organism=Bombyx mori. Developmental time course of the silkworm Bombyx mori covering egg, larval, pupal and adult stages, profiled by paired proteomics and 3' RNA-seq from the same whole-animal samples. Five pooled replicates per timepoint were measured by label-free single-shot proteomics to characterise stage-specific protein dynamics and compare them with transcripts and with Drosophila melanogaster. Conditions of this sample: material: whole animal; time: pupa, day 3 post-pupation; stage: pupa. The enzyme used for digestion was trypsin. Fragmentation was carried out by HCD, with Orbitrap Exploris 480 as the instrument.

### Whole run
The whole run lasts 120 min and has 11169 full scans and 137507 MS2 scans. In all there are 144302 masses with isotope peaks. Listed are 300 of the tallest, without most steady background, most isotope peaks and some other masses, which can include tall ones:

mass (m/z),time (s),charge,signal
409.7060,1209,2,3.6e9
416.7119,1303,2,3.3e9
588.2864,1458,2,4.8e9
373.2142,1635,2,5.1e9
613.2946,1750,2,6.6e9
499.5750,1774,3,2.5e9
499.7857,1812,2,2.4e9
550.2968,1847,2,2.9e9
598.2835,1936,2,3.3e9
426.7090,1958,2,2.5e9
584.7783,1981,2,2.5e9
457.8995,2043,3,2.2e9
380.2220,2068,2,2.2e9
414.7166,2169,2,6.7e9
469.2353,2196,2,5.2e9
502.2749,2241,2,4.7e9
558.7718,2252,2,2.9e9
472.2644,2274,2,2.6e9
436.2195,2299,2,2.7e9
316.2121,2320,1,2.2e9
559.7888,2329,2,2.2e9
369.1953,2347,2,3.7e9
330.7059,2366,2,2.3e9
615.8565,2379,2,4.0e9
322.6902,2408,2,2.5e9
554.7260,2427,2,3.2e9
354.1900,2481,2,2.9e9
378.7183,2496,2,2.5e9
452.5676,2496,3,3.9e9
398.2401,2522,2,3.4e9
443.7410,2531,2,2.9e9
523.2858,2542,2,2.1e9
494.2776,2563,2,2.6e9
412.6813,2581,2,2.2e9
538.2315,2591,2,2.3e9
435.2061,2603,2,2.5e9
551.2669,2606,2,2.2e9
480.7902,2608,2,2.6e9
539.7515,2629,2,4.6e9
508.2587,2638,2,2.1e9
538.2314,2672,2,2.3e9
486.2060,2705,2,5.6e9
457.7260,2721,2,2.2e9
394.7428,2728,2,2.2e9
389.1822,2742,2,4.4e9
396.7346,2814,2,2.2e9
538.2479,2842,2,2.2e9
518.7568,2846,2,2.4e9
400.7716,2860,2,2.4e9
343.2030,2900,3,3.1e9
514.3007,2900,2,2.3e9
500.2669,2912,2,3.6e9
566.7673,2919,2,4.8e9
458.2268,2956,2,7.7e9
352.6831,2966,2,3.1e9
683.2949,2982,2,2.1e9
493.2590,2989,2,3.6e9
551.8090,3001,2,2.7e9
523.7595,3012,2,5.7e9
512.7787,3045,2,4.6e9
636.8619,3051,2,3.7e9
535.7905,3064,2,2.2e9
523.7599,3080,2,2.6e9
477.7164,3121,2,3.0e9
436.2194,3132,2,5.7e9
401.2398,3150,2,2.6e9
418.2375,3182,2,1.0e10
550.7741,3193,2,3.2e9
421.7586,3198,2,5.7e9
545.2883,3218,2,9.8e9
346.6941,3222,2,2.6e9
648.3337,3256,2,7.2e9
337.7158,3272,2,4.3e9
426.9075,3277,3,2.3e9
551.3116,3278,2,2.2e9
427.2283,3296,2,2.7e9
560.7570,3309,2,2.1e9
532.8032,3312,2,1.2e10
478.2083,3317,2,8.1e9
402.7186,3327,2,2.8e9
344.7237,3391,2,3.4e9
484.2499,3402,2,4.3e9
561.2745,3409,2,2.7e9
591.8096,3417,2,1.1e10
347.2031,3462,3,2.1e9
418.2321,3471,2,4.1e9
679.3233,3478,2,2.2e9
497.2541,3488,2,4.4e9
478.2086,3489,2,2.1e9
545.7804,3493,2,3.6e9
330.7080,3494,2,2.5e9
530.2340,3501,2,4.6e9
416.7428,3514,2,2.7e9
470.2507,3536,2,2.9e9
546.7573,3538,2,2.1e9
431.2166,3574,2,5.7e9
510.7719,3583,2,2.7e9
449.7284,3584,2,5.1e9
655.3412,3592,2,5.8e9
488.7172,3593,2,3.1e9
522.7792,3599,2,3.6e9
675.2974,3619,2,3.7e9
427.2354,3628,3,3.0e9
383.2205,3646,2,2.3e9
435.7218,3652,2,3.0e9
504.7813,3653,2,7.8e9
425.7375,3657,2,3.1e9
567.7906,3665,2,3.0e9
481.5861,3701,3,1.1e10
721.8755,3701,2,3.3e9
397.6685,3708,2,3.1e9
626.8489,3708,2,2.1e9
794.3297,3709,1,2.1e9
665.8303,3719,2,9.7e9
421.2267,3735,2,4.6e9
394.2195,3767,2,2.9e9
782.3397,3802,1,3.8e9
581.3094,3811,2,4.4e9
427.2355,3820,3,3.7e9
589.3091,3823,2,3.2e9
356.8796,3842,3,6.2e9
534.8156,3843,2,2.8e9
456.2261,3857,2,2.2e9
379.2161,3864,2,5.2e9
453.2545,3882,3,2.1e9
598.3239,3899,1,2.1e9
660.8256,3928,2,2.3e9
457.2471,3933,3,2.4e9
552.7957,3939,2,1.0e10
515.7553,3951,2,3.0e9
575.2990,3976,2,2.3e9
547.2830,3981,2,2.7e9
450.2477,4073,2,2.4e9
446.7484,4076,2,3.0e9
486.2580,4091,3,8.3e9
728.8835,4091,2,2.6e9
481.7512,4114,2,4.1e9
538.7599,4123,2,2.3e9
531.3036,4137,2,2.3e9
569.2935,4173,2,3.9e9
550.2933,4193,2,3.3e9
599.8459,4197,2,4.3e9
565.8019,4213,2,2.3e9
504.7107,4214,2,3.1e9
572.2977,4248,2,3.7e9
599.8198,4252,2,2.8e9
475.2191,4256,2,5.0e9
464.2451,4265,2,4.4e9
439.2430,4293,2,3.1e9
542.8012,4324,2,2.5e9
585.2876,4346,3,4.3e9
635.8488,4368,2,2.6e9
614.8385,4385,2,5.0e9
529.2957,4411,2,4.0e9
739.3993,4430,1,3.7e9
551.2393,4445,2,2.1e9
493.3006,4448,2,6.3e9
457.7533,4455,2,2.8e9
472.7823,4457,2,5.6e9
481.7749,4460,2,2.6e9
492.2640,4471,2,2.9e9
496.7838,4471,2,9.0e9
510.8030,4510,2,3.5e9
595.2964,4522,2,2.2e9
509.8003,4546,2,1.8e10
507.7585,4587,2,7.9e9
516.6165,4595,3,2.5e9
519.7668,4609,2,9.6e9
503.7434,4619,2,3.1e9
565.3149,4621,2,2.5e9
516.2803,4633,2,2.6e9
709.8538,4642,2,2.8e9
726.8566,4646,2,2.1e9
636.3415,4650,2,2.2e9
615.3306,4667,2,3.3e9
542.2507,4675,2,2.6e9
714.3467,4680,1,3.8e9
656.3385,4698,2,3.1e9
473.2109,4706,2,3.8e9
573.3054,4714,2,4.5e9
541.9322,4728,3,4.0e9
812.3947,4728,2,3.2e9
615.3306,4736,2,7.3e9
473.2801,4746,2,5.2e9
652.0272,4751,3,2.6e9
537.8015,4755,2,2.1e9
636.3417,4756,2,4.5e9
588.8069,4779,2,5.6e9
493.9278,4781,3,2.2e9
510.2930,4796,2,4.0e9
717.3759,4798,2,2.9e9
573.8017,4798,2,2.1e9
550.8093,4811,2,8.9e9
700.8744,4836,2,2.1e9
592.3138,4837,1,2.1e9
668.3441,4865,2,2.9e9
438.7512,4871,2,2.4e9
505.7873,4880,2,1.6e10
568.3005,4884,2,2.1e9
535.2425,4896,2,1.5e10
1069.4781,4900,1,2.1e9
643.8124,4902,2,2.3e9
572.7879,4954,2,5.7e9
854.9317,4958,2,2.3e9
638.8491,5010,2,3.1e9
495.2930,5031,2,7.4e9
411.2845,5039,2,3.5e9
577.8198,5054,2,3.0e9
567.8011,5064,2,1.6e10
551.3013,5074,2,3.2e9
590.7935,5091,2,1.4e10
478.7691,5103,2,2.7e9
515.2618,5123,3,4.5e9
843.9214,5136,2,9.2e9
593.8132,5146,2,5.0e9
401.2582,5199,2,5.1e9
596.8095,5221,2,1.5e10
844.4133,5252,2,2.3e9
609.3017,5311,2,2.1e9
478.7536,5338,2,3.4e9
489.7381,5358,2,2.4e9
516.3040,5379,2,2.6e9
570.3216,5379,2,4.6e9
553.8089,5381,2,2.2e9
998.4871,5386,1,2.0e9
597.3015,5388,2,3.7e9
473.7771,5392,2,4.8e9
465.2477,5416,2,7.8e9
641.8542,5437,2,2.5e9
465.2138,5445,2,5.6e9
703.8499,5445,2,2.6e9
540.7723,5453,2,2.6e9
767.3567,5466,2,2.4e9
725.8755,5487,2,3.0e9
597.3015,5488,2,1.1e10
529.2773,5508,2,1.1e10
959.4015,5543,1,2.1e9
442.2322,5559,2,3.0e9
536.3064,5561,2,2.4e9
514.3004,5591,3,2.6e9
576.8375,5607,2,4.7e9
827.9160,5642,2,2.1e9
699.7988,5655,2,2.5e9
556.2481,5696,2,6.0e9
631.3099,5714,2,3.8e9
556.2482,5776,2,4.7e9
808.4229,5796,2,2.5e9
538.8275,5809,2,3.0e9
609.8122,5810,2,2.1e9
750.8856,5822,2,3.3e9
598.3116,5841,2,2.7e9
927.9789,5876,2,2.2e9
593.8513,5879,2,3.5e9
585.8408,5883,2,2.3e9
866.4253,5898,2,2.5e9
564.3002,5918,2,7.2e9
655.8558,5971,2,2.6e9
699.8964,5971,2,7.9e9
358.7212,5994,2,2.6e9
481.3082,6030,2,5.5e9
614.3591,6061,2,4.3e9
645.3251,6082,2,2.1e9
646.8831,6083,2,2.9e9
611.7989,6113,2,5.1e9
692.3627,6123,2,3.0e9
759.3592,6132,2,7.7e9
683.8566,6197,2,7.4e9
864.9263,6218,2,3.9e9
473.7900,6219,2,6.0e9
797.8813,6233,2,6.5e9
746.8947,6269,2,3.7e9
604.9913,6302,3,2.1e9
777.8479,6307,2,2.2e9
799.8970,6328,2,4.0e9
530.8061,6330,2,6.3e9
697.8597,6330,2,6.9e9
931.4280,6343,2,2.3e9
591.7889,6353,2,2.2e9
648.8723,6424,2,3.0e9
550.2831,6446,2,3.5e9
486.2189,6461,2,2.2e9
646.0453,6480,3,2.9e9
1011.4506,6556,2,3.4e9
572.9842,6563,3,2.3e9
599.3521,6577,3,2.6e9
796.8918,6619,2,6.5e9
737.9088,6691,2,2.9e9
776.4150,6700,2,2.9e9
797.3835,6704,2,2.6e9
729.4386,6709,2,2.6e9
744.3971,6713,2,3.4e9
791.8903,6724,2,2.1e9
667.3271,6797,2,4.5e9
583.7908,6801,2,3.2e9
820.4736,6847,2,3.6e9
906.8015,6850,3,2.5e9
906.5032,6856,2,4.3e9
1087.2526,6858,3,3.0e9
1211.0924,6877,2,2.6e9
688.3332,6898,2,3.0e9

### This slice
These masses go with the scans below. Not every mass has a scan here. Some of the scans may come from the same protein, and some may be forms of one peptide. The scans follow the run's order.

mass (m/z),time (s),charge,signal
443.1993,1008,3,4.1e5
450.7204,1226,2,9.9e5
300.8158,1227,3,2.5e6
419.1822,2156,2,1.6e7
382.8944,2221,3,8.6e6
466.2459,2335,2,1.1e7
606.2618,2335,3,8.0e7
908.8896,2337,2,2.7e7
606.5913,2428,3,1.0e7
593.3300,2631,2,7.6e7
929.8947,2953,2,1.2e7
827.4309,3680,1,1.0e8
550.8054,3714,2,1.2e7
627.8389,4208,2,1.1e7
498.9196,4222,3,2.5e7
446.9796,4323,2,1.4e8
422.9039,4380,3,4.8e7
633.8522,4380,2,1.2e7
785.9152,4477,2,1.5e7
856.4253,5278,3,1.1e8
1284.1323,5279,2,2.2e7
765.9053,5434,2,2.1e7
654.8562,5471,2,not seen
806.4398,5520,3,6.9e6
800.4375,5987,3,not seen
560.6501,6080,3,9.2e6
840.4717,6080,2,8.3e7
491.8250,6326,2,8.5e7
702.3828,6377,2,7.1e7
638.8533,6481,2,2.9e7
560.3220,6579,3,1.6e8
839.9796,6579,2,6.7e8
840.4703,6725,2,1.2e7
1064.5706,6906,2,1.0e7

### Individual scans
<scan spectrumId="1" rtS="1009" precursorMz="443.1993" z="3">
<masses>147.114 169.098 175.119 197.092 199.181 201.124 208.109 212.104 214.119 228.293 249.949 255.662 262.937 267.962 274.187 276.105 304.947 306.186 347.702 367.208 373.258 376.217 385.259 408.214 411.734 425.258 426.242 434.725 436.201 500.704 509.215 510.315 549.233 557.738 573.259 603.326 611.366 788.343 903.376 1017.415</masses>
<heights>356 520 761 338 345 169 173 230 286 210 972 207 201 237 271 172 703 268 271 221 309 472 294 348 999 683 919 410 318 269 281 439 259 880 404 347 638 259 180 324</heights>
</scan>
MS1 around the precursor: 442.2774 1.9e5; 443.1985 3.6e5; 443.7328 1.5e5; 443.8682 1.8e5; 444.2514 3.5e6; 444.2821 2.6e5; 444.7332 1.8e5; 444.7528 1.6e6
Proposed sequence: VNPNDSQHTC[+57.0215]R
Match confidence: very high
Protein: Protein sleepless (A0A8R1WQX7)
Ion assignments: 557.74 (y9^2), 175.12 (y1), 573.26 (y4), 197.09 (b2-NH3), 1017.42 (y8), 436.20 (y3), 214.12 (b2), 509.22 (y8^2), 500.70 (y8-NH3^2), 549.23 (y9-NH3^2), 788.34 (y6), 903.38 (y7)

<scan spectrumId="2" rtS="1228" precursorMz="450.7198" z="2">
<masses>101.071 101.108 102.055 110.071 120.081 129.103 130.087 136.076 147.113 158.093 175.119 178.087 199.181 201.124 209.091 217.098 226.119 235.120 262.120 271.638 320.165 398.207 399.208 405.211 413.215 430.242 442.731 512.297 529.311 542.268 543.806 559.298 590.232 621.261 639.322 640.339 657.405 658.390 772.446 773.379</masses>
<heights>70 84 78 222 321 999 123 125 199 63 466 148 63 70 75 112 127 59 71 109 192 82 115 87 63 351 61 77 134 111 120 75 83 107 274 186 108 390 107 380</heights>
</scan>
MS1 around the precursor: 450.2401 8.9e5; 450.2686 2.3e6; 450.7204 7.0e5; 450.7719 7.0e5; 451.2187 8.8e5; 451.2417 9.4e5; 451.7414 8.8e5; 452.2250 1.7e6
Proposed sequence: FNPHTER
Match confidence: high
Protein: Tyrosine hydroxylase (TH, B7XAK2)
Ion assignments: 175.12 (y1), 120.08 (imm. F), 639.32 (y5), 110.07 (imm. H), 320.17 (y5^2), 542.27 (y4), 271.64 (y4^2), 405.21 (y3), 102.06 (imm. E), 262.12 (b2), 158.09 (y1-NH3)

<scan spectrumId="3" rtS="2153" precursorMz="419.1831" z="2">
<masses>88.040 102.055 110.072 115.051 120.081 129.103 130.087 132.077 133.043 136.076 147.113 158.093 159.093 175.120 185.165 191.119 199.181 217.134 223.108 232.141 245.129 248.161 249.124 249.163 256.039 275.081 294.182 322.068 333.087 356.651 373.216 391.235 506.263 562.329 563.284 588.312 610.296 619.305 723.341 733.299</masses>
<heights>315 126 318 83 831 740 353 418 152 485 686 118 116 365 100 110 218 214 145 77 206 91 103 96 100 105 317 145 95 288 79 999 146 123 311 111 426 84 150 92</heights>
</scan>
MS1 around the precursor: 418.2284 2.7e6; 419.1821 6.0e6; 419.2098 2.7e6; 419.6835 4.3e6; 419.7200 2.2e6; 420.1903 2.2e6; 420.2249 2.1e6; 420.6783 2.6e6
Proposed sequence: NC[+57.0215]GDPFK
Match confidence: very high
Protein: Protein sleepless (A0A8R1WQX7)
Ion assignments: 391.24 (y3), 120.08 (imm. F), 129.10 (y1-H2O), 147.11 (y1), 130.09 (y1-NH3), 294.18 (y2), 88.04 (imm. D), 563.28 (y5), 133.04 (imm. C(cam)), 506.26 (y4), 275.08 (b2), 333.09 (int. C[+57.0215]GD)

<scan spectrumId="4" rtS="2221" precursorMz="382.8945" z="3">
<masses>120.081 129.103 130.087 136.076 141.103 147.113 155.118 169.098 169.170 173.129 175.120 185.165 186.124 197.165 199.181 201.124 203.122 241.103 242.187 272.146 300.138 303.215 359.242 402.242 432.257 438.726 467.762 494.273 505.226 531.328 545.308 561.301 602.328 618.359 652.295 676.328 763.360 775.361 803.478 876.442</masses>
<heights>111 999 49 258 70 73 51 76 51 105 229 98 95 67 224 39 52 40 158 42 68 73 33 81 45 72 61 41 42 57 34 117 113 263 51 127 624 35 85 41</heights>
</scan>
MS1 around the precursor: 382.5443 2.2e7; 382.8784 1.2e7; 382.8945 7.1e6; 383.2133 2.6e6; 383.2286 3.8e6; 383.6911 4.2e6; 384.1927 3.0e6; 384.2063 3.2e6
Proposed sequence: IVMK[+57.0215]SGTVVR
Match confidence: high
Protein: Protein sleepless (A0A8R1WQX7)
Ion assignments: 618.36 (y6), 175.12 (y1), 185.17 (a2), 803.48 (y7), 402.24 (y7^2), 467.76 (y8^2), 531.33 (y5)

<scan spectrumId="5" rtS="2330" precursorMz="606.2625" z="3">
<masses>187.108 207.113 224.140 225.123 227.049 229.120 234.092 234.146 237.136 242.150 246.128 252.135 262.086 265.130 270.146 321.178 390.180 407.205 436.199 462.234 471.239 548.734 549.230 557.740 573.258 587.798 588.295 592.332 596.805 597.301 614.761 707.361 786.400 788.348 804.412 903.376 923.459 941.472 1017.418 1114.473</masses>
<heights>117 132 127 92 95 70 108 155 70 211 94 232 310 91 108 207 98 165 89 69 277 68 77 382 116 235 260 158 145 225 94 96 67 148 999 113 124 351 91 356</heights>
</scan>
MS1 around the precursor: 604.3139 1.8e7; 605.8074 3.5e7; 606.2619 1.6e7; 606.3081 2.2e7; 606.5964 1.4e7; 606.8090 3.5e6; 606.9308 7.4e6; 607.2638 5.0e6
Relative to scan 1, this peptide measures about 489.19 Da heavier. Shared peaks include that scan's y3, y4, y6, y7, y8 and y9^2.
Proposed sequence: TC[+57.0215]LDVNPNDSQHTC[+57.0215]R
Match confidence: very high
Protein: Protein sleepless (A0A8R1WQX7)
Ion assignments: 557.74 (y9^2), 1114.47 (y9), 262.09 (b2), 788.35 (y6), 573.26 (y4), 903.38 (y7), 234.09 (a2), 614.76 (y10^2), 1017.42 (y8), 436.20 (y3), 549.23 (y9-NH3^2), 548.73 (y9-H2O^2)

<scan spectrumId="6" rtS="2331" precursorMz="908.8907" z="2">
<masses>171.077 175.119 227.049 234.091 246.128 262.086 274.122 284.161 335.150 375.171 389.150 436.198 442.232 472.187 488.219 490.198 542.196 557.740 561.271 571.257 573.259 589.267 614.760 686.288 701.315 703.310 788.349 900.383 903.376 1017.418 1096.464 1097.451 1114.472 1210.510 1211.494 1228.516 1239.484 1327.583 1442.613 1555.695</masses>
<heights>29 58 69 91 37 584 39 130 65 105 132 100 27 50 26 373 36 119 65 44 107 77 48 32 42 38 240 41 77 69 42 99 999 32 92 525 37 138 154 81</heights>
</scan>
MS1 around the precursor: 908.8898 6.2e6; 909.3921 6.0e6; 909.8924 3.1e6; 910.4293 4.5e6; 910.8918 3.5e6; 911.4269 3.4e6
Same neutral mass as scan 5, in a different charge state and at about the same time. The peaks in common include that scan's y3, y4, y6, y7, y8, y9, y9^2 and y10^2.
Proposed sequence: TC[+57.0215]LDVNPNDSQHTC[+57.0215]R
Match confidence: very high
Protein: Protein sleepless (A0A8R1WQX7)
Ion assignments: 1114.47 (y9), 262.09 (b2), 1228.52 (y10), 490.20 (b4), 788.35 (y6), 1442.61 (y12), 1327.58 (y11), 389.15 (int. C[+57.0215]LD), 557.74 (y9^2), 573.26 (y4), 375.17 (b3), 436.20 (y3), 1097.45 (y9-NH3), 1211.49 (y10-NH3), 234.09 (a2), 1555.70 (y13), 589.27 (b5), 903.38 (y7), 1017.42 (y8), 561.27 (a5), 335.15 (y2), 175.12 (y1), 472.19 (b4-H2O), 614.76 (y10^2), 571.26 (b5-H2O), 701.32 (y5), 1096.46 (y9-H2O), 900.38 (precursor-NH3^2), 274.12 (int. C[+57.0215]L), 703.31 (b6), 246.13 (int. C[+57.0215]L-CO), 686.29 (b6-NH3), 1210.51 (y10-H2O), 442.23 (int. LDVN), 488.22 (int. C[+57.0215]LDV)

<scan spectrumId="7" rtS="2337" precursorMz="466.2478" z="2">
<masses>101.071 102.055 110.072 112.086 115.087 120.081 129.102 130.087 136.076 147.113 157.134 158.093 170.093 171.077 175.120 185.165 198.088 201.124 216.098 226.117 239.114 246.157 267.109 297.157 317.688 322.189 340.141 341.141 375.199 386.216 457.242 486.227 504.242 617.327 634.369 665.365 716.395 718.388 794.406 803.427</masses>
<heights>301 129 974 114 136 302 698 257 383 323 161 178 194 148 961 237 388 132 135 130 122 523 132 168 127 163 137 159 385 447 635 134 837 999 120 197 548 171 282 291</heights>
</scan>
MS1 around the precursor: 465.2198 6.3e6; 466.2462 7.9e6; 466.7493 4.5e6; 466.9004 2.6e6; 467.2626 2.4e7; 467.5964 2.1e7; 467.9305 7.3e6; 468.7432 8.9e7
Proposed sequence: QSVLEEAR
Match confidence: very high
Protein: Tyrosine hydroxylase (TH, B7XAK2)
Ion assignments: 617.33 (y5), 175.12 (y1), 504.24 (y4), 457.24 (precursor-H2O^2), 716.40 (y6), 246.16 (y2), 198.09 (b2-H2O), 375.20 (y3), 101.07 (a1), 803.43 (y7), 158.09 (y1-NH3), 297.16 (b3-H2O), 216.10 (b2), 486.23 (y4-H2O), 102.06 (imm. E), 112.09 (imm. R-NH3)

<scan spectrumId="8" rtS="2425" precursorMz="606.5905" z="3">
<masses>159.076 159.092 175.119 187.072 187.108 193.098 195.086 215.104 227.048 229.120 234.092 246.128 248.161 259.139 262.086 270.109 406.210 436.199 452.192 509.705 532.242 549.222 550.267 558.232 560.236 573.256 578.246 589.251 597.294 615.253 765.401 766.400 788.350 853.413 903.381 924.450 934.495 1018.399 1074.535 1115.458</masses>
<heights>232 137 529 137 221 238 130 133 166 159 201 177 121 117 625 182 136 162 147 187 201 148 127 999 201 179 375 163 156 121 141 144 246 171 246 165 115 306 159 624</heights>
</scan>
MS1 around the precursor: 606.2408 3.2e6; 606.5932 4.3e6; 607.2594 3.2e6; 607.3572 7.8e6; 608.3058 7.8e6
Compared with scan 6, the neutral mass is about 0.98 Da heavier. Shared peaks include scan 6's b2, y1, y3, y4, y6 and y7. Shifted by that mass, divided by the ion's charge: scan 6's y8 to 1018.40, y9 to 1115.46, y9^2 to 558.23, y10^2 to 615.25.
Proposed sequence: TC[+57.0215]LDVNPN[+0.9840]DSQHTC[+57.0215]R
Match confidence: very high
Protein: Protein sleepless (A0A8R1WQX7)
Ion assignments: 558.23 (y9^2), 262.09 (b2), 1115.46 (y9), 175.12 (y1), 1018.40 (y8), 903.38 (y7), 788.35 (y6), 187.11 (int. DV-CO), 234.09 (a2), 509.71 (y8^2), 573.26 (y4), 436.20 (y3), 229.12 (int. LD), 549.22 (y9-H2O^2), 452.19 (y7^2), 215.10 (int. DV), 615.25 (y10^2)

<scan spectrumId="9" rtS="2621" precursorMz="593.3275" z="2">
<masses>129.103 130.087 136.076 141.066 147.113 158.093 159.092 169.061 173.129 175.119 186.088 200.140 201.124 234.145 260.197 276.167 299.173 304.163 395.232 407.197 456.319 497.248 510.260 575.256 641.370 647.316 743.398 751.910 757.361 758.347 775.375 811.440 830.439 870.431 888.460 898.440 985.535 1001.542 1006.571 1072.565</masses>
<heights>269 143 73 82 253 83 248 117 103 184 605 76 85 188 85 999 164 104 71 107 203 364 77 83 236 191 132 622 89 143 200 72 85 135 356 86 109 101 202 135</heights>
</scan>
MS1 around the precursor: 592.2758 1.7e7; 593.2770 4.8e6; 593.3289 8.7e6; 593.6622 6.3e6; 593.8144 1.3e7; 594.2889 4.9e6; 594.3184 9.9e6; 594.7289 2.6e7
Proposed sequence: ISGTQQDPVLK
Match confidence: high
Protein: Cytochrome c oxidase assembly factor 3 (A0A8R2G8V3)
Ion assignments: 129.10 (y1-H2O), 147.11 (y1), 456.32 (y4), 130.09 (y1-NH3), 1072.57 (y10), 985.54 (y9), 173.13 (a2), 260.20 (y2), 201.12 (b2)

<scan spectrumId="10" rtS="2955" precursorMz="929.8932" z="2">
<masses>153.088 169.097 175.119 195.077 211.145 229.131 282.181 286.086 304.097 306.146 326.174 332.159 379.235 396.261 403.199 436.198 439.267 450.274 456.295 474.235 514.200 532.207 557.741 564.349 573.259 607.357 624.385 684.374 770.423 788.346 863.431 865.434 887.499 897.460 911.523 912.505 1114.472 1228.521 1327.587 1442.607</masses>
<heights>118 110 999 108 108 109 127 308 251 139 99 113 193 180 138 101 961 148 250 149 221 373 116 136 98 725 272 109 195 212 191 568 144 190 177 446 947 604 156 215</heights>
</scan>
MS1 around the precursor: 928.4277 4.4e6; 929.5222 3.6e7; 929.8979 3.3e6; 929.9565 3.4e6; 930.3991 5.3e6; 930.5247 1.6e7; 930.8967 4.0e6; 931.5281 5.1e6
Relative to scan 6, this peptide measures about 42.00 Da heavier. Shared peaks include scan 6's y3, y4, y6, y9, y9^2, y10, y11 and y12. Moved by the same mass: scan 6's b2 to 304.10, b4 to 532.21.
Proposed sequence: [+42.0106]-TC[+57.0215]LDVNPNDSQHTC[+57.0215]R
Match confidence: high
Protein: Protein sleepless (A0A8R1WQX7)
Ion assignments: 175.12 (y1), 1114.47 (y9), 1228.52 (y10), 532.21 (b4), 286.09 (b2-H2O), 304.10 (b2), 514.20 (b4-H2O), 1442.61 (y12), 788.35 (y6), 1327.59 (y11), 557.74 (y9^2), 436.20 (y3), 573.26 (y4)

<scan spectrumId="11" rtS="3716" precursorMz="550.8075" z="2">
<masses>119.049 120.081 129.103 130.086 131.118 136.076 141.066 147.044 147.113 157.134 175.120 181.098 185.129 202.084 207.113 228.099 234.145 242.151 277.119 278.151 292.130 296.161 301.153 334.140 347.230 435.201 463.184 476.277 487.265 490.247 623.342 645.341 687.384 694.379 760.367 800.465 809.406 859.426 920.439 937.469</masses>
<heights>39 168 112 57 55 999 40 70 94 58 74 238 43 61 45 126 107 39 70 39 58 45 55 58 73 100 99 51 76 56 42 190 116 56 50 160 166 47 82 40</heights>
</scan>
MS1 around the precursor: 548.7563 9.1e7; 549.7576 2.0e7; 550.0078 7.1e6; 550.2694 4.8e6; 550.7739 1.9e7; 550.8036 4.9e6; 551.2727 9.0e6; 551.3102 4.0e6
Proposed sequence: NSVLSLPQSR
Match confidence: high
Protein: Monocarboxylate transporter (A0A8R2DN98)
Ion assignments: 800.47 (y7), 687.38 (y6), 487.27 (y4), 175.12 (y1), 202.08 (b2), 694.38 (b7-NH3), 301.15 (b3)

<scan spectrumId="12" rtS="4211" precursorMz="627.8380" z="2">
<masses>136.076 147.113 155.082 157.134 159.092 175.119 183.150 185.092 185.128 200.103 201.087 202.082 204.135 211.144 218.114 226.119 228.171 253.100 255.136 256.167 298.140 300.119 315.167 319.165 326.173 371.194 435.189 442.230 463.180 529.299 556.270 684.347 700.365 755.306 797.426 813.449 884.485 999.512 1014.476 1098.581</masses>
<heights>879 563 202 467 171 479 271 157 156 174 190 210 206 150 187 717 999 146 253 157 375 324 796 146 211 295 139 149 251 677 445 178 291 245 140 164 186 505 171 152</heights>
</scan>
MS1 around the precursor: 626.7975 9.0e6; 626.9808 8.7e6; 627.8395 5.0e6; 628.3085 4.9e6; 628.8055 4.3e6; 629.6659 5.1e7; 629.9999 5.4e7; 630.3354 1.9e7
Proposed sequence: none found

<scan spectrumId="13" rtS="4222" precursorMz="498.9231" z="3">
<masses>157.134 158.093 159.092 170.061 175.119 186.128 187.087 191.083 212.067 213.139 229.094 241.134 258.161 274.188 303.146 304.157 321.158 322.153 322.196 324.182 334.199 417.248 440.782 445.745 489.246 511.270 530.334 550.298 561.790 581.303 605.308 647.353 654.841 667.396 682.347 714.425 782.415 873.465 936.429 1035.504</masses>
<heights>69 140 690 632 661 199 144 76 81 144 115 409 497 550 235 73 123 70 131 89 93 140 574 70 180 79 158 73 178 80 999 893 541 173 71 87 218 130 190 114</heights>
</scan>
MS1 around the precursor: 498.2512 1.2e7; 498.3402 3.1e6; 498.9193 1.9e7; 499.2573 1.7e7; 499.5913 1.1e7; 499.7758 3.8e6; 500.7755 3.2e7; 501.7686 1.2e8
Proposed sequence: WVSTMSRPFEVR
Match confidence: very high
Protein: Tyrosine hydroxylase (TH, B7XAK2)
Ion assignments: 605.31 (y10^2), 647.35 (y5), 159.09 (imm. W), 175.12 (y1), 274.19 (y2), 654.84 (y11^2), 258.16 (a2), 561.79 (y9^2), 158.09 (y1-NH3), 873.47 (y7-NH3), 324.18 (y5^2), 511.27 (y8^2), 550.30 (y4), 445.75 (y7^2)

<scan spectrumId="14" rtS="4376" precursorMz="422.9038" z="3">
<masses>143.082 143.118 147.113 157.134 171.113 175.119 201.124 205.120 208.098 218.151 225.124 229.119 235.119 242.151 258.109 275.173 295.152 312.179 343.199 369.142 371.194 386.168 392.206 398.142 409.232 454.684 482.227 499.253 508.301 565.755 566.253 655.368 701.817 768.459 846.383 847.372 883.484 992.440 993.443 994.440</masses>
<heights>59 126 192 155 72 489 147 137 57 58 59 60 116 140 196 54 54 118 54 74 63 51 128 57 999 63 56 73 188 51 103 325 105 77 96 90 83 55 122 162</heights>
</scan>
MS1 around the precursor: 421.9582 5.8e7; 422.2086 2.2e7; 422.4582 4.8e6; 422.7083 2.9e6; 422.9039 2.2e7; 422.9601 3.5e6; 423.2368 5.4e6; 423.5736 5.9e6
Proposed sequence: LQAADIFVPHR
Match confidence: very high
Protein: Tyrosine hydroxylase (TH, B7XAK2)
Ion assignments: 409.23 (y3), 175.12 (y1), 655.37 (y5), 258.11 (int. AAD), 508.30 (y4), 201.12 (int. DI-CO), 242.15 (b2), 205.12 (y3^2), 392.21 (y3-NH3), 312.18 (y2), 235.12 (int. PH), 883.48 (y7), 768.46 (y6), 499.25 (b5), 371.19 (int. AADI), 229.12 (int. DI), 143.08 (int. AA), 225.12 (b2-NH3), 482.23 (b5-NH3), 295.15 (y2-NH3), 386.17 (int. QAAD)

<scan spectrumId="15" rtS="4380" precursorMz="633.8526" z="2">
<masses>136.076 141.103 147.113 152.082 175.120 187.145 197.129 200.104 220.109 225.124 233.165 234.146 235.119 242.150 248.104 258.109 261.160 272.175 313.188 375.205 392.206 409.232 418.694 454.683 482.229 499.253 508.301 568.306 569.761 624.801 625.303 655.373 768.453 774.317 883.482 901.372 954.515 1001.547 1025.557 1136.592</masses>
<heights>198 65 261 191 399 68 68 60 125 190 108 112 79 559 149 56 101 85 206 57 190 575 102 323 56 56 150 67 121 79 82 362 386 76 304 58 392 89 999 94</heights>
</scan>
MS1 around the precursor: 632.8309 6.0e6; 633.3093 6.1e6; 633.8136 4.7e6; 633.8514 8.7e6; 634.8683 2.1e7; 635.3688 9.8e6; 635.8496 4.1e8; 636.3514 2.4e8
The same neutral mass as scan 14, in a different charge state and at about the same time. Shared peaks include scan 14's b2, b5, y1, y3, y4, y5, y6 and y7.
Proposed sequence: LQAADIFVPHR
Match confidence: very high
Protein: Tyrosine hydroxylase (TH, B7XAK2)
Ion assignments: 1025.56 (y9), 409.23 (y3), 242.15 (b2), 175.12 (y1), 954.52 (y8), 768.45 (y6), 655.37 (y5), 883.48 (y7), 313.19 (b3), 392.21 (y3-NH3), 225.12 (b2-NH3), 508.30 (y4), 233.17 (int. IF-CO), 261.16 (int. IF), 1136.59 (y10-NH3), 235.12 (int. PH), 197.13 (int. VP), 568.31 (y10-H2O^2), 200.10 (int. QA), 258.11 (int. AAD), 499.25 (b5), 482.23 (b5-NH3)

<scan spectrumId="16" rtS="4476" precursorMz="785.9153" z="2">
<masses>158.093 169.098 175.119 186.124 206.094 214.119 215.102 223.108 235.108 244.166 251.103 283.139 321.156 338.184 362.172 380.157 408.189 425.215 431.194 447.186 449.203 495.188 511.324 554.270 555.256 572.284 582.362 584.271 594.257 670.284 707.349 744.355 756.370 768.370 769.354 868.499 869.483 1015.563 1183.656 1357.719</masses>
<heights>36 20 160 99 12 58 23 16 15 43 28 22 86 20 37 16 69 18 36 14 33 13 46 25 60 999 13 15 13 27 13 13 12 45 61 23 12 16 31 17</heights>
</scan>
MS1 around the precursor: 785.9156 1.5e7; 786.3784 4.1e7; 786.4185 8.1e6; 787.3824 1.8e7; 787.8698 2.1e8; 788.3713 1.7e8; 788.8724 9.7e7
Proposed sequence: NVSSPAFSAQAPGLPK
Match confidence: high
Protein: Monocarboxylate transporter (A0A8R2DN98)
Ion assignments: 186.12 (a2), 214.12 (b2), 511.32 (y5), 244.17 (y2), 1183.66 (y12), 868.50 (y9), 283.14 (b3-H2O), 1357.72 (y14), 1015.56 (y10), 582.36 (y6)

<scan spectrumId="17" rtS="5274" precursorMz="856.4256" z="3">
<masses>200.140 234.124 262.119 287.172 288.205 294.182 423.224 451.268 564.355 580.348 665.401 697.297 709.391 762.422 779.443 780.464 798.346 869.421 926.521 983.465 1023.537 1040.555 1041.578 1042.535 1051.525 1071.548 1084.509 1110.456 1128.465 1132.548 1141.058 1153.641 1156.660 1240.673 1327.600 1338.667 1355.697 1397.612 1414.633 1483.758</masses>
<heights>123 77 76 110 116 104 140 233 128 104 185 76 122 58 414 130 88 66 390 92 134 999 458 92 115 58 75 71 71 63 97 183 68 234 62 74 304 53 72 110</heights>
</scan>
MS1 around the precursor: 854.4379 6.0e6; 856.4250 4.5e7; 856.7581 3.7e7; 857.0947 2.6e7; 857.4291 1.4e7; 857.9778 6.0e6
Proposed sequence: SAKPPVEC[+57.0215]NTQDSINFNTLYLR
Match confidence: very high
Protein: Protein sleepless (A0A8R1WQX7)
Ion assignments: 1040.56 (y8), 779.44 (y6), 926.52 (y7), 1355.70 (y11), 1240.67 (y10), 451.27 (y3), 665.40 (y5), 1153.64 (y9), 423.22 (int. PPVE), 1023.54 (y8-NH3), 564.36 (y4), 200.14 (int. AK), 709.39 (b7), 288.21 (y2), 1483.76 (y12), 287.17 (b3), 580.35 (b6), 294.18 (int. PPV), 1141.06 (y19^2), 983.47 (b9), 234.12 (int. NF-CO), 262.12 (int. NF), 697.30 (int. PPVEC[+57.0215]N), 1084.51 (b10), 1338.67 (y11-NH3), 1414.63 (b13), 869.42 (b8), 1132.55 (y19-NH3^2), 1327.60 (b12), 762.42 (y6-NH3), 1397.61 (b13-NH3)

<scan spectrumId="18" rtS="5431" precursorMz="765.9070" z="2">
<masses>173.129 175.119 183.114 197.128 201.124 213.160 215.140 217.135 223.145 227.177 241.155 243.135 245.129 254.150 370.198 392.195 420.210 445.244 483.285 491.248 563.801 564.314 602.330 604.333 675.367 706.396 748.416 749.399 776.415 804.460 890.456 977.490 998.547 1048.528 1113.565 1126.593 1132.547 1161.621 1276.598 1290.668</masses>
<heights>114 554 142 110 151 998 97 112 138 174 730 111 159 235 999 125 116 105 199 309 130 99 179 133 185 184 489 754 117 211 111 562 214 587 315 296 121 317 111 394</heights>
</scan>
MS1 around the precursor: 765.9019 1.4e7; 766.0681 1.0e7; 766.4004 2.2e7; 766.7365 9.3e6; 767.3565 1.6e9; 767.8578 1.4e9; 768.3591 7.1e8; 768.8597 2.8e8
Proposed sequence: [+42.0106]-VVELASNTAIADSAK
Match confidence: moderate
Protein: Protein sleepless (A0A8R1WQX7), if the peptide is right
Ion assignments: 370.20 (b3), 213.16 (a2), 241.16 (b2), 1048.53 (y11), 977.49 (y10), 1290.67 (y13), 1161.62 (y12), 491.25 (y5), 483.29 (b4), 675.37 (y7), 201.12 (y2-NH3), 223.15 (b2-H2O), 604.33 (y6), 776.42 (y8), 420.21 (y4), 890.46 (y9), 243.14 (int. EL), 215.14 (int. EL-CO)

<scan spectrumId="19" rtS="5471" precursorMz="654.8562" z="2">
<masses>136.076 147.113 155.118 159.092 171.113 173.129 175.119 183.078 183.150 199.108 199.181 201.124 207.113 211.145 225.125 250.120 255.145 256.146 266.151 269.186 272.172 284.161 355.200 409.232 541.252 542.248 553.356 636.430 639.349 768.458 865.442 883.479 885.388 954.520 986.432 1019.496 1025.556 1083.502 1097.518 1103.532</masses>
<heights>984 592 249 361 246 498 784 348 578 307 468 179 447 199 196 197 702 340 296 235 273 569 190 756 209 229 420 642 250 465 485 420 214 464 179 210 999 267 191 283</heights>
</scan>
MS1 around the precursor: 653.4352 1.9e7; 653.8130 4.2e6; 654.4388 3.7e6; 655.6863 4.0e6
Compared with scan 15, the neutral mass is about 42.01 Da heavier. Shared peaks include scan 15's y1, y3, y6, y7, y8 and y9. Shifted by that mass: scan 15's b2 to 284.16, b3 to 355.20.
Proposed sequence: [+42.0106]-LQAADIFVPHR
Match confidence: moderate
Protein: Tyrosine hydroxylase (TH, B7XAK2), if the peptide is right
Ion assignments: 1025.56 (y9), 175.12 (y1), 409.23 (y3), 284.16 (b2), 768.46 (y6), 954.52 (y8), 883.48 (y7), 266.15 (b2-H2O), 355.20 (b3)

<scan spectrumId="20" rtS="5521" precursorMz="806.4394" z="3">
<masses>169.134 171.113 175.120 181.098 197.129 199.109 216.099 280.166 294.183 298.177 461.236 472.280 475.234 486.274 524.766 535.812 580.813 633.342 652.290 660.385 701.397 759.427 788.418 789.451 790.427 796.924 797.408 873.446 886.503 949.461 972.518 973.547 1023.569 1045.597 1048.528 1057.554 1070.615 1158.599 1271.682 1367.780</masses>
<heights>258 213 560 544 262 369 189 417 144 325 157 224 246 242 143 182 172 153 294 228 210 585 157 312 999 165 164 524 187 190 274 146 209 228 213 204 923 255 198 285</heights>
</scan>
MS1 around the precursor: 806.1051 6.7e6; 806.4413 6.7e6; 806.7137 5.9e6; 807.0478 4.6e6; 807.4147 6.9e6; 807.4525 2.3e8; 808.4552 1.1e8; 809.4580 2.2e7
Proposed sequence: VPTVPNM[+15.9949]HGVPTVPTLPTITEAK at M+2
Match confidence: moderate
Competing matches: VPTVPNMH[+15.9949]GVPTVPTLPTITEAK at M+2 [very low]
Same sequence; the site is what is uncertain.
Protein: Monocarboxylate transporter (A0A8R2DN98)
Ion assignments for the first candidate: 1070.62 (y10), 759.43 (y7), 280.17 (b3-H2O), 298.18 (b3), 652.29 (int. PNM[+15.9949]HGV), 1367.78 (y13), 197.13 (b2), 169.13 (a2), 475.23 (b9^2), 1048.53 (b10), 949.46 (b9), 535.81 (y10^2), 524.77 (b10^2)

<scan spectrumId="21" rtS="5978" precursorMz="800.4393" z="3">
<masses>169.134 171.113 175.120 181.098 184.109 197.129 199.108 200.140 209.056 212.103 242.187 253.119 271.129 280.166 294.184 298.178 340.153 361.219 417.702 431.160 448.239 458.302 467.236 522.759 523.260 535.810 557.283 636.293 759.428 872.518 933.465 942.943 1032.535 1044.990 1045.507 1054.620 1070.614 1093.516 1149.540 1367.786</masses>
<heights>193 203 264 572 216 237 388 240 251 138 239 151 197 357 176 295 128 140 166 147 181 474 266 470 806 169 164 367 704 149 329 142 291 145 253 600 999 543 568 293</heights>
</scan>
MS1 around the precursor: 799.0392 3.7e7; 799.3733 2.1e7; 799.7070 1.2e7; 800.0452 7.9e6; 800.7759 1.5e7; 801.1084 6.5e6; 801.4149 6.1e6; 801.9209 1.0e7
Proposed sequence: VPTVPNMHGVPTVPTLPTITEAK
Match confidence: high
Protein: Monocarboxylate transporter (A0A8R2DN98)
Ion assignments: 1070.61 (y10), 759.43 (y7), 636.29 (int. PNMHGV), 280.17 (b3-H2O), 933.47 (b9), 298.18 (b3), 1367.79 (y13), 1032.54 (b10), 467.24 (b9^2), 200.14 (y2-H2O), 197.13 (b2), 169.13 (a2), 448.24 (y4), 535.81 (y10^2), 872.52 (y8)

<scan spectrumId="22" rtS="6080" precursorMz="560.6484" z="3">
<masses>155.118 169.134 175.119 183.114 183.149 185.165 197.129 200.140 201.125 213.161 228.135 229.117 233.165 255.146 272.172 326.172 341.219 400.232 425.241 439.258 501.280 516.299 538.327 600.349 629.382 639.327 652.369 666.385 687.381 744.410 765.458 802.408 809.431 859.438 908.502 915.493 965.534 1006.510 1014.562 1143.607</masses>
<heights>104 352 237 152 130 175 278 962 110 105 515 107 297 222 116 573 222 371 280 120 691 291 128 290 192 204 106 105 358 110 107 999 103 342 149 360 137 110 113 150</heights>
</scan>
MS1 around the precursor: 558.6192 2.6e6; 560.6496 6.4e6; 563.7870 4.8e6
Proposed sequence: NILPVEVLN[+0.9840]SVTGAPR
Match confidence: very high
Protein: Protein sleepless (A0A8R1WQX7)
Ion assignments: 802.41 (y8), 200.14 (a2), 501.28 (y5), 326.17 (int. PVE), 228.14 (b2), 400.23 (y4), 915.49 (y9), 687.38 (y7), 169.13 (int. PV-CO), 600.35 (y6), 425.24 (int. PVEV), 197.13 (int. PV), 175.12 (y1), 341.22 (b3), 255.15 (y2-NH3), 185.17 (int. VL-CO), 183.11 (int. VT-H2O), 1143.61 (y11), 538.33 (int. PVEVL), 439.26 (int. LPVE), 272.17 (y2), 1014.56 (y10), 201.13 (int. VT), 229.12 (int. VE), 765.46 (b7), 666.39 (b6), 213.16 (int. VL)

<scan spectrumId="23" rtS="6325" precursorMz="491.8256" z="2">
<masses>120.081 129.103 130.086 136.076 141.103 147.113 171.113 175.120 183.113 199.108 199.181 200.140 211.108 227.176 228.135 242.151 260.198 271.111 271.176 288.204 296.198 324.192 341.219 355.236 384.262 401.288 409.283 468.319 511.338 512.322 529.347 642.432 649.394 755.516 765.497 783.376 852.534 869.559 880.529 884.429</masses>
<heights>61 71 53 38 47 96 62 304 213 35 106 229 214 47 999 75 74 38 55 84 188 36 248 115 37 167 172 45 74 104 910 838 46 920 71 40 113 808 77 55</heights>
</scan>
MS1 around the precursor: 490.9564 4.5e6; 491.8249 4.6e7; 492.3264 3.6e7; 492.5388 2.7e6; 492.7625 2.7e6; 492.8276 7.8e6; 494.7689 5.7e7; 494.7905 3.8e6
Proposed sequence: INLIQLIR
Match confidence: very high
Protein: Tyrosine hydroxylase (TH, B7XAK2)
Ion assignments: 228.14 (b2), 755.52 (y6), 529.35 (y4), 642.43 (y5), 869.56 (y7), 175.12 (y1), 341.22 (b3), 200.14 (a2), 211.11 (b2-NH3), 401.29 (y3), 355.24 (int. LIQ), 852.53 (y7-NH3), 199.18 (int. LI-CO), 512.32 (y4-NH3), 288.20 (y2), 242.15 (int. IQ), 511.34 (y4-H2O), 271.18 (y2-NH3), 227.18 (int. LI), 468.32 (int. LIQL), 384.26 (y3-NH3), 324.19 (b3-NH3)

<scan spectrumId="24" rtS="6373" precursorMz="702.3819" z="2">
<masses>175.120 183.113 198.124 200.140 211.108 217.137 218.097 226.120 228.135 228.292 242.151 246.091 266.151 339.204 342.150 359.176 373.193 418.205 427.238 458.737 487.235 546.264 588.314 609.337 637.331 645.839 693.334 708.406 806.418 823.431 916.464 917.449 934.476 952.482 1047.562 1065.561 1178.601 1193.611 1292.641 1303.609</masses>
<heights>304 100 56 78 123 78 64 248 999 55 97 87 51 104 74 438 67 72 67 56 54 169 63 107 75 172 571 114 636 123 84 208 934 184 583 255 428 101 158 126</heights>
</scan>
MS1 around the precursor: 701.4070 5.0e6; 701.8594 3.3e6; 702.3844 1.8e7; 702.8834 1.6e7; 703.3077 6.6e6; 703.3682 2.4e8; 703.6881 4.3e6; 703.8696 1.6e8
Proposed sequence: IPQLEDVSSFLR
Match confidence: very high
Protein: Tyrosine hydroxylase (TH, B7XAK2)
Ion assignments: 175.12 (y1), 1065.56 (y9), 226.12 (int. PQ), 952.48 (y8), 645.84 (y11^2), 823.43 (y7), 708.41 (y6), 609.34 (y5), 339.20 (b3), 1193.61 (y10), 242.15 (int. QL), 637.33 (y11-NH3^2), 588.31 (y10-H2O^2), 198.12 (int. PQ-CO)
Further peaks fit a co-eluting peptide: INMLQLFQQDR, charge 2, m/z 703.37; its peaks: 228.14 (b2), 359.18 (b3), 418.21 (y3), 546.26 (y4), 693.33 (y5), 806.42 (y6), 934.48 (y7), 1047.56 (y8), 1178.60 (y9), 1292.64 (y10)

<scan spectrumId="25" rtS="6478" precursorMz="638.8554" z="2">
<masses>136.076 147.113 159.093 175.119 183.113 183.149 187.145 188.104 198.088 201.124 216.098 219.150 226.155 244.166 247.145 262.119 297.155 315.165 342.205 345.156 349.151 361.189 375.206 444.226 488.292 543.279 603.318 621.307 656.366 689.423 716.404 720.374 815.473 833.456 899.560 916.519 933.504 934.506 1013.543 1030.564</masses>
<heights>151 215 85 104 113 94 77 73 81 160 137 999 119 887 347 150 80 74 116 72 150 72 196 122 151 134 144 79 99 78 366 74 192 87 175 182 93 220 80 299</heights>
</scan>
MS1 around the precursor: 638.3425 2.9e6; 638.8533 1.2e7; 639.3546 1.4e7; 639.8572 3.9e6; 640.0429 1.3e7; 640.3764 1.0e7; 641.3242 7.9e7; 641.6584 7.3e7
Proposed sequence: VFNTVLDLMPK
Match confidence: very high
Protein: Tyrosine hydroxylase (TH, B7XAK2)
Ion assignments: 219.15 (a2), 244.17 (y2), 716.40 (y6), 247.15 (b2), 1030.56 (y9), 147.11 (y1), 375.21 (y3), 815.47 (y7), 916.52 (y8), 201.12 (int. TV), 488.29 (y4), 262.12 (int. FN), 603.32 (y5), 216.10 (int. NT), 444.23 (b4-H2O), 226.16 (y2-H2O), 342.21 (int. LDL), 183.11 (int. TV-H2O), 198.09 (int. NT-H2O), 1013.54 (y9-NH3), 297.16 (int. NTV-H2O), 315.17 (int. NTV), 188.10 (int. NT-CO), 361.19 (b3)

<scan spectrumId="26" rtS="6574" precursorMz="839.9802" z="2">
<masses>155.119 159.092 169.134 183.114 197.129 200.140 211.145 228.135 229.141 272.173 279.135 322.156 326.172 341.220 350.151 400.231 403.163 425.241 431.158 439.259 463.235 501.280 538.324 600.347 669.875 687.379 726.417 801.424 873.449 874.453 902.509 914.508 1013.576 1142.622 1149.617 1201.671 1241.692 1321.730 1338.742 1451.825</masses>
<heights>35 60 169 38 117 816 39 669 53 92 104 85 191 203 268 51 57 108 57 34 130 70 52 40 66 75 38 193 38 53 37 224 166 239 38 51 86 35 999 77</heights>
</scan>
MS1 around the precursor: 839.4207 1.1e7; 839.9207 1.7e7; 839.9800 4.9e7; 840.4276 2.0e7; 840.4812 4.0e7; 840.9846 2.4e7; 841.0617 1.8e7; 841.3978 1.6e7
Compared with scan 22, the neutral mass is about 0.98 Da lighter. The peaks in common include scan 22's b2, b3, y2, y4, y5, y6 and y7. Moved by the same mass: that scan's y8 to 801.42, y9 to 914.51, y10 to 1013.58, y11 to 1142.62.
Proposed sequence: NILPVEVLNSVTGAPR
Match confidence: very high
Protein: Protein sleepless (A0A8R1WQX7)
Ion assignments: 1338.74 (y13), 200.14 (a2), 228.14 (b2), 1142.62 (y11), 914.51 (y9), 341.22 (b3), 801.42 (y8), 326.17 (int. PVE), 169.13 (int. PV-CO), 1013.58 (y10), 197.13 (int. PV), 425.24 (int. PVEV), 272.17 (y2), 1241.69 (y12), 1451.83 (y14), 687.38 (y7), 501.28 (y5), 669.88 (y13^2), 538.32 (int. PVEVL), 400.23 (y4), 600.35 (y6), 211.15 (int. LP), 726.42 (y14^2), 439.26 (int. LPVE)

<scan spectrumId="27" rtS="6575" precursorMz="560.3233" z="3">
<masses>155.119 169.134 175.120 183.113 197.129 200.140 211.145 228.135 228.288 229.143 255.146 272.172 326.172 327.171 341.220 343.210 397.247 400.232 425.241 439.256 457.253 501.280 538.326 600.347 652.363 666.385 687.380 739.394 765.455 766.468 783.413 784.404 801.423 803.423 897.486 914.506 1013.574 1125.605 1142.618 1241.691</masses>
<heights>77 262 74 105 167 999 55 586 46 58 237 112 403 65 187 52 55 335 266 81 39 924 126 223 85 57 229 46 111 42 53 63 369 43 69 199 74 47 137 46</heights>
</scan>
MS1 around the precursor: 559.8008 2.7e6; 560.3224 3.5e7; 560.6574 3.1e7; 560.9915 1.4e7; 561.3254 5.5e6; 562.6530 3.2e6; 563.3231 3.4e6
The same neutral mass as scan 26, in a different charge state and at about the same time. Recurring here: scan 26's y5, y6, y7, y8, y9, y10, y11 and y12.
Proposed sequence: NILPVEVLNSVTGAPR
Match confidence: very high
Protein: Protein sleepless (A0A8R1WQX7)
Ion assignments: 200.14 (a2), 501.28 (y5), 228.14 (b2), 326.17 (int. PVE), 801.42 (y8), 400.23 (y4), 425.24 (int. PVEV), 169.13 (int. PV-CO), 255.15 (y2-NH3), 687.38 (y7), 600.35 (y6), 914.51 (y9), 341.22 (b3), 197.13 (int. PV), 1142.62 (y11), 538.33 (int. PVEVL), 272.17 (y2), 765.46 (b7), 439.26 (int. LPVE), 1013.57 (y10), 175.12 (y1), 897.49 (y9-NH3), 784.40 (y8-NH3), 666.39 (b6), 211.15 (int. LP), 783.41 (y8-H2O), 343.21 (y3), 1241.69 (y12)

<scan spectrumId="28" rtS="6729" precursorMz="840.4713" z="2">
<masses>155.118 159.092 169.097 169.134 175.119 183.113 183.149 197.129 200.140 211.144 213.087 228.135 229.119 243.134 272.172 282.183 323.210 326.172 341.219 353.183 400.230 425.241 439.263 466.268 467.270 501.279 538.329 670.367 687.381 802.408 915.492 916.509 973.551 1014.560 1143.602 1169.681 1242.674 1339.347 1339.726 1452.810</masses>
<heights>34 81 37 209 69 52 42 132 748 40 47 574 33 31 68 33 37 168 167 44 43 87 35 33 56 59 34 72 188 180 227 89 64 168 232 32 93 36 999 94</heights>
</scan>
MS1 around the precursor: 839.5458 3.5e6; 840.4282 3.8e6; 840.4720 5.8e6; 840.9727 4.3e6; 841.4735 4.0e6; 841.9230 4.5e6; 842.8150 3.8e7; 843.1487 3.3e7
Same neutral mass as scan 22, in a different charge state, but 11 min later. Recurring here: that scan's y2, y4, y5, y7, y8, y9, y10 and y11.
Proposed sequence: NILPVEVLN[+0.9840]SVTGAPR
Match confidence: very high
Protein: Protein sleepless (A0A8R1WQX7)
Ion assignments: 1339.73 (y13), 200.14 (a2), 228.14 (b2), 1143.60 (y11), 915.49 (y9), 169.13 (int. PV-CO), 687.38 (y7), 802.41 (y8), 1014.56 (y10), 326.17 (int. PVE), 341.22 (b3), 197.13 (int. PV), 1452.81 (y14), 1242.67 (y12), 425.24 (int. PVEV), 670.37 (y13^2), 175.12 (y1), 272.17 (y2), 501.28 (y5), 400.23 (y4), 183.15 (int. LP-CO), 211.14 (int. LP), 169.10 (int. AP), 323.21 (b3-H2O), 538.33 (int. PVEVL), 229.12 (int. VE)

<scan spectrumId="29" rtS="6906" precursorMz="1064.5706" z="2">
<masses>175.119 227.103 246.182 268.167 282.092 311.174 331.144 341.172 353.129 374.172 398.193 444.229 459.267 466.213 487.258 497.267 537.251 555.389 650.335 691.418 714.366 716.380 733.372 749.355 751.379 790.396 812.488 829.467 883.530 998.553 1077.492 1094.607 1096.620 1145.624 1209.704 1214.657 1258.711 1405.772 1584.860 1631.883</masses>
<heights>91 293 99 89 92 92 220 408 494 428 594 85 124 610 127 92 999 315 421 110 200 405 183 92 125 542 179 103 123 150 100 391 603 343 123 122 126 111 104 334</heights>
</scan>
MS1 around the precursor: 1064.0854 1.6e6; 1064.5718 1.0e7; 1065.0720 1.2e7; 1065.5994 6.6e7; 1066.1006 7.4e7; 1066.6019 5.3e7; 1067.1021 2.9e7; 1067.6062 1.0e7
Proposed sequence: AVC[+57.0215]IVGSLIATAAFIASTFSK at M+1
Match confidence: very low
Protein: Monocarboxylate transporter (A0A8R2DN98), if the peptide is right
Ion assignments: 331.14 (b3), 1214.66 (y12), 1584.86 (y16), 444.23 (b4)

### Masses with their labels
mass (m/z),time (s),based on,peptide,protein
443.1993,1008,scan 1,VNPNDSQHTC[+57.0215]R,Protein sleepless (A0A8R1WQX7)
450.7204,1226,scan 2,FNPHTER,Tyrosine hydroxylase (B7XAK2)
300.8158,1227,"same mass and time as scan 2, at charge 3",FNPHTER,Tyrosine hydroxylase (B7XAK2)
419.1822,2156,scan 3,NC[+57.0215]GDPFK,Protein sleepless (A0A8R1WQX7)
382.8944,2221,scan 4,IVMK[+57.0215]SGTVVR,Protein sleepless (A0A8R1WQX7)
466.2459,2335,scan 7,QSVLEEAR,Tyrosine hydroxylase (B7XAK2)
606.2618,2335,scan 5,TC[+57.0215]LDVNPNDSQHTC[+57.0215]R,Protein sleepless (A0A8R1WQX7)
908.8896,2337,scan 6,TC[+57.0215]LDVNPNDSQHTC[+57.0215]R,Protein sleepless (A0A8R1WQX7)
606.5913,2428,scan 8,TC[+57.0215]LDVNPN[+0.9840]DSQHTC[+57.0215]R,Protein sleepless (A0A8R1WQX7)
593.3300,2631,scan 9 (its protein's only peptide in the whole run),ISGTQQDPVLK,Cytochrome c oxidase assembly factor 3 (A0A8R2G8V3) (rests on one peptide)
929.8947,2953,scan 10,[+42.0106]-TC[+57.0215]LDVNPNDSQHTC[+57.0215]R,Protein sleepless (A0A8R1WQX7)
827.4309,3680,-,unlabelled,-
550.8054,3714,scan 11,NSVLSLPQSR,Monocarboxylate transporter (A0A8R2DN98)
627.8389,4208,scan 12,unlabelled,-
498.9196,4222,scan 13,WVSTMSRPFEVR,Tyrosine hydroxylase (B7XAK2)
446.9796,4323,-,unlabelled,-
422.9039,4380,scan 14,LQAADIFVPHR,Tyrosine hydroxylase (B7XAK2)
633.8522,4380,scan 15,LQAADIFVPHR,Tyrosine hydroxylase (B7XAK2)
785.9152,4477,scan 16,NVSSPAFSAQAPGLPK,Monocarboxylate transporter (A0A8R2DN98)
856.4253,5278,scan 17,SAKPPVEC[+57.0215]NTQDSINFNTLYLR,Protein sleepless (A0A8R1WQX7)
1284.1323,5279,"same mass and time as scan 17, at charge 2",SAKPPVEC[+57.0215]NTQDSINFNTLYLR,Protein sleepless (A0A8R1WQX7)
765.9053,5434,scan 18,[+42.0106]-VVELASNTAIADSAK (uncertain),"Protein sleepless (A0A8R1WQX7), if the peptide is right"
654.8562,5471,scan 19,[+42.0106]-LQAADIFVPHR (uncertain),"Tyrosine hydroxylase (B7XAK2), if the peptide is right"
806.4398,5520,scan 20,VPTVPNM[+15.9949]HGVPTVPTLPTITEAK at M+2 (site uncertain),Monocarboxylate transporter (A0A8R2DN98)
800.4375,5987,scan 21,VPTVPNMHGVPTVPTLPTITEAK,Monocarboxylate transporter (A0A8R2DN98)
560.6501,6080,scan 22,NILPVEVLN[+0.9840]SVTGAPR,Protein sleepless (A0A8R1WQX7)
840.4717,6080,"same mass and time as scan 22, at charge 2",NILPVEVLN[+0.9840]SVTGAPR,Protein sleepless (A0A8R1WQX7)
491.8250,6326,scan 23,INLIQLIR,Tyrosine hydroxylase (B7XAK2)
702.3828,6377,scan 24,IPQLEDVSSFLR,Tyrosine hydroxylase (B7XAK2)
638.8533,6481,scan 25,VFNTVLDLMPK,Tyrosine hydroxylase (B7XAK2)
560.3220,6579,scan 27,NILPVEVLNSVTGAPR,Protein sleepless (A0A8R1WQX7)
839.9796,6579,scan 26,NILPVEVLNSVTGAPR,Protein sleepless (A0A8R1WQX7)
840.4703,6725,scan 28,NILPVEVLN[+0.9840]SVTGAPR,Protein sleepless (A0A8R1WQX7)
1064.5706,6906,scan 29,AVC[+57.0215]IVGSLIATAAFIASTFSK at M+1 (only a guess),"Monocarboxylate transporter (A0A8R2DN98), if the peptide is right"

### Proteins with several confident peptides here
- Scans 1, 3, 4, 5, 6, 8, 10, 17, 22, 26, 27 and 28: 6 peptides of Protein sleepless (A0A8R1WQX7). These scans cover residues 82-126 and 131-155 of its 208 residues. Scan 18 may belong here too.
- Scans 2, 7, 13, 14, 15, 23, 24 and 25: 7 peptides of Tyrosine hydroxylase (TH, B7XAK2). These scans cover residues 48-55, 192-199, 294-304, 317-339 and 506-524 of its 561 residues. Scan 19 may belong here too.
- Scans 11, 16, 20 and 21: 3 peptides of Monocarboxylate transporter (A0A8R2DN98). These scans cover residues 315-337, 364-379 and 480-489 of its 780 residues. Scan 29 may belong here too.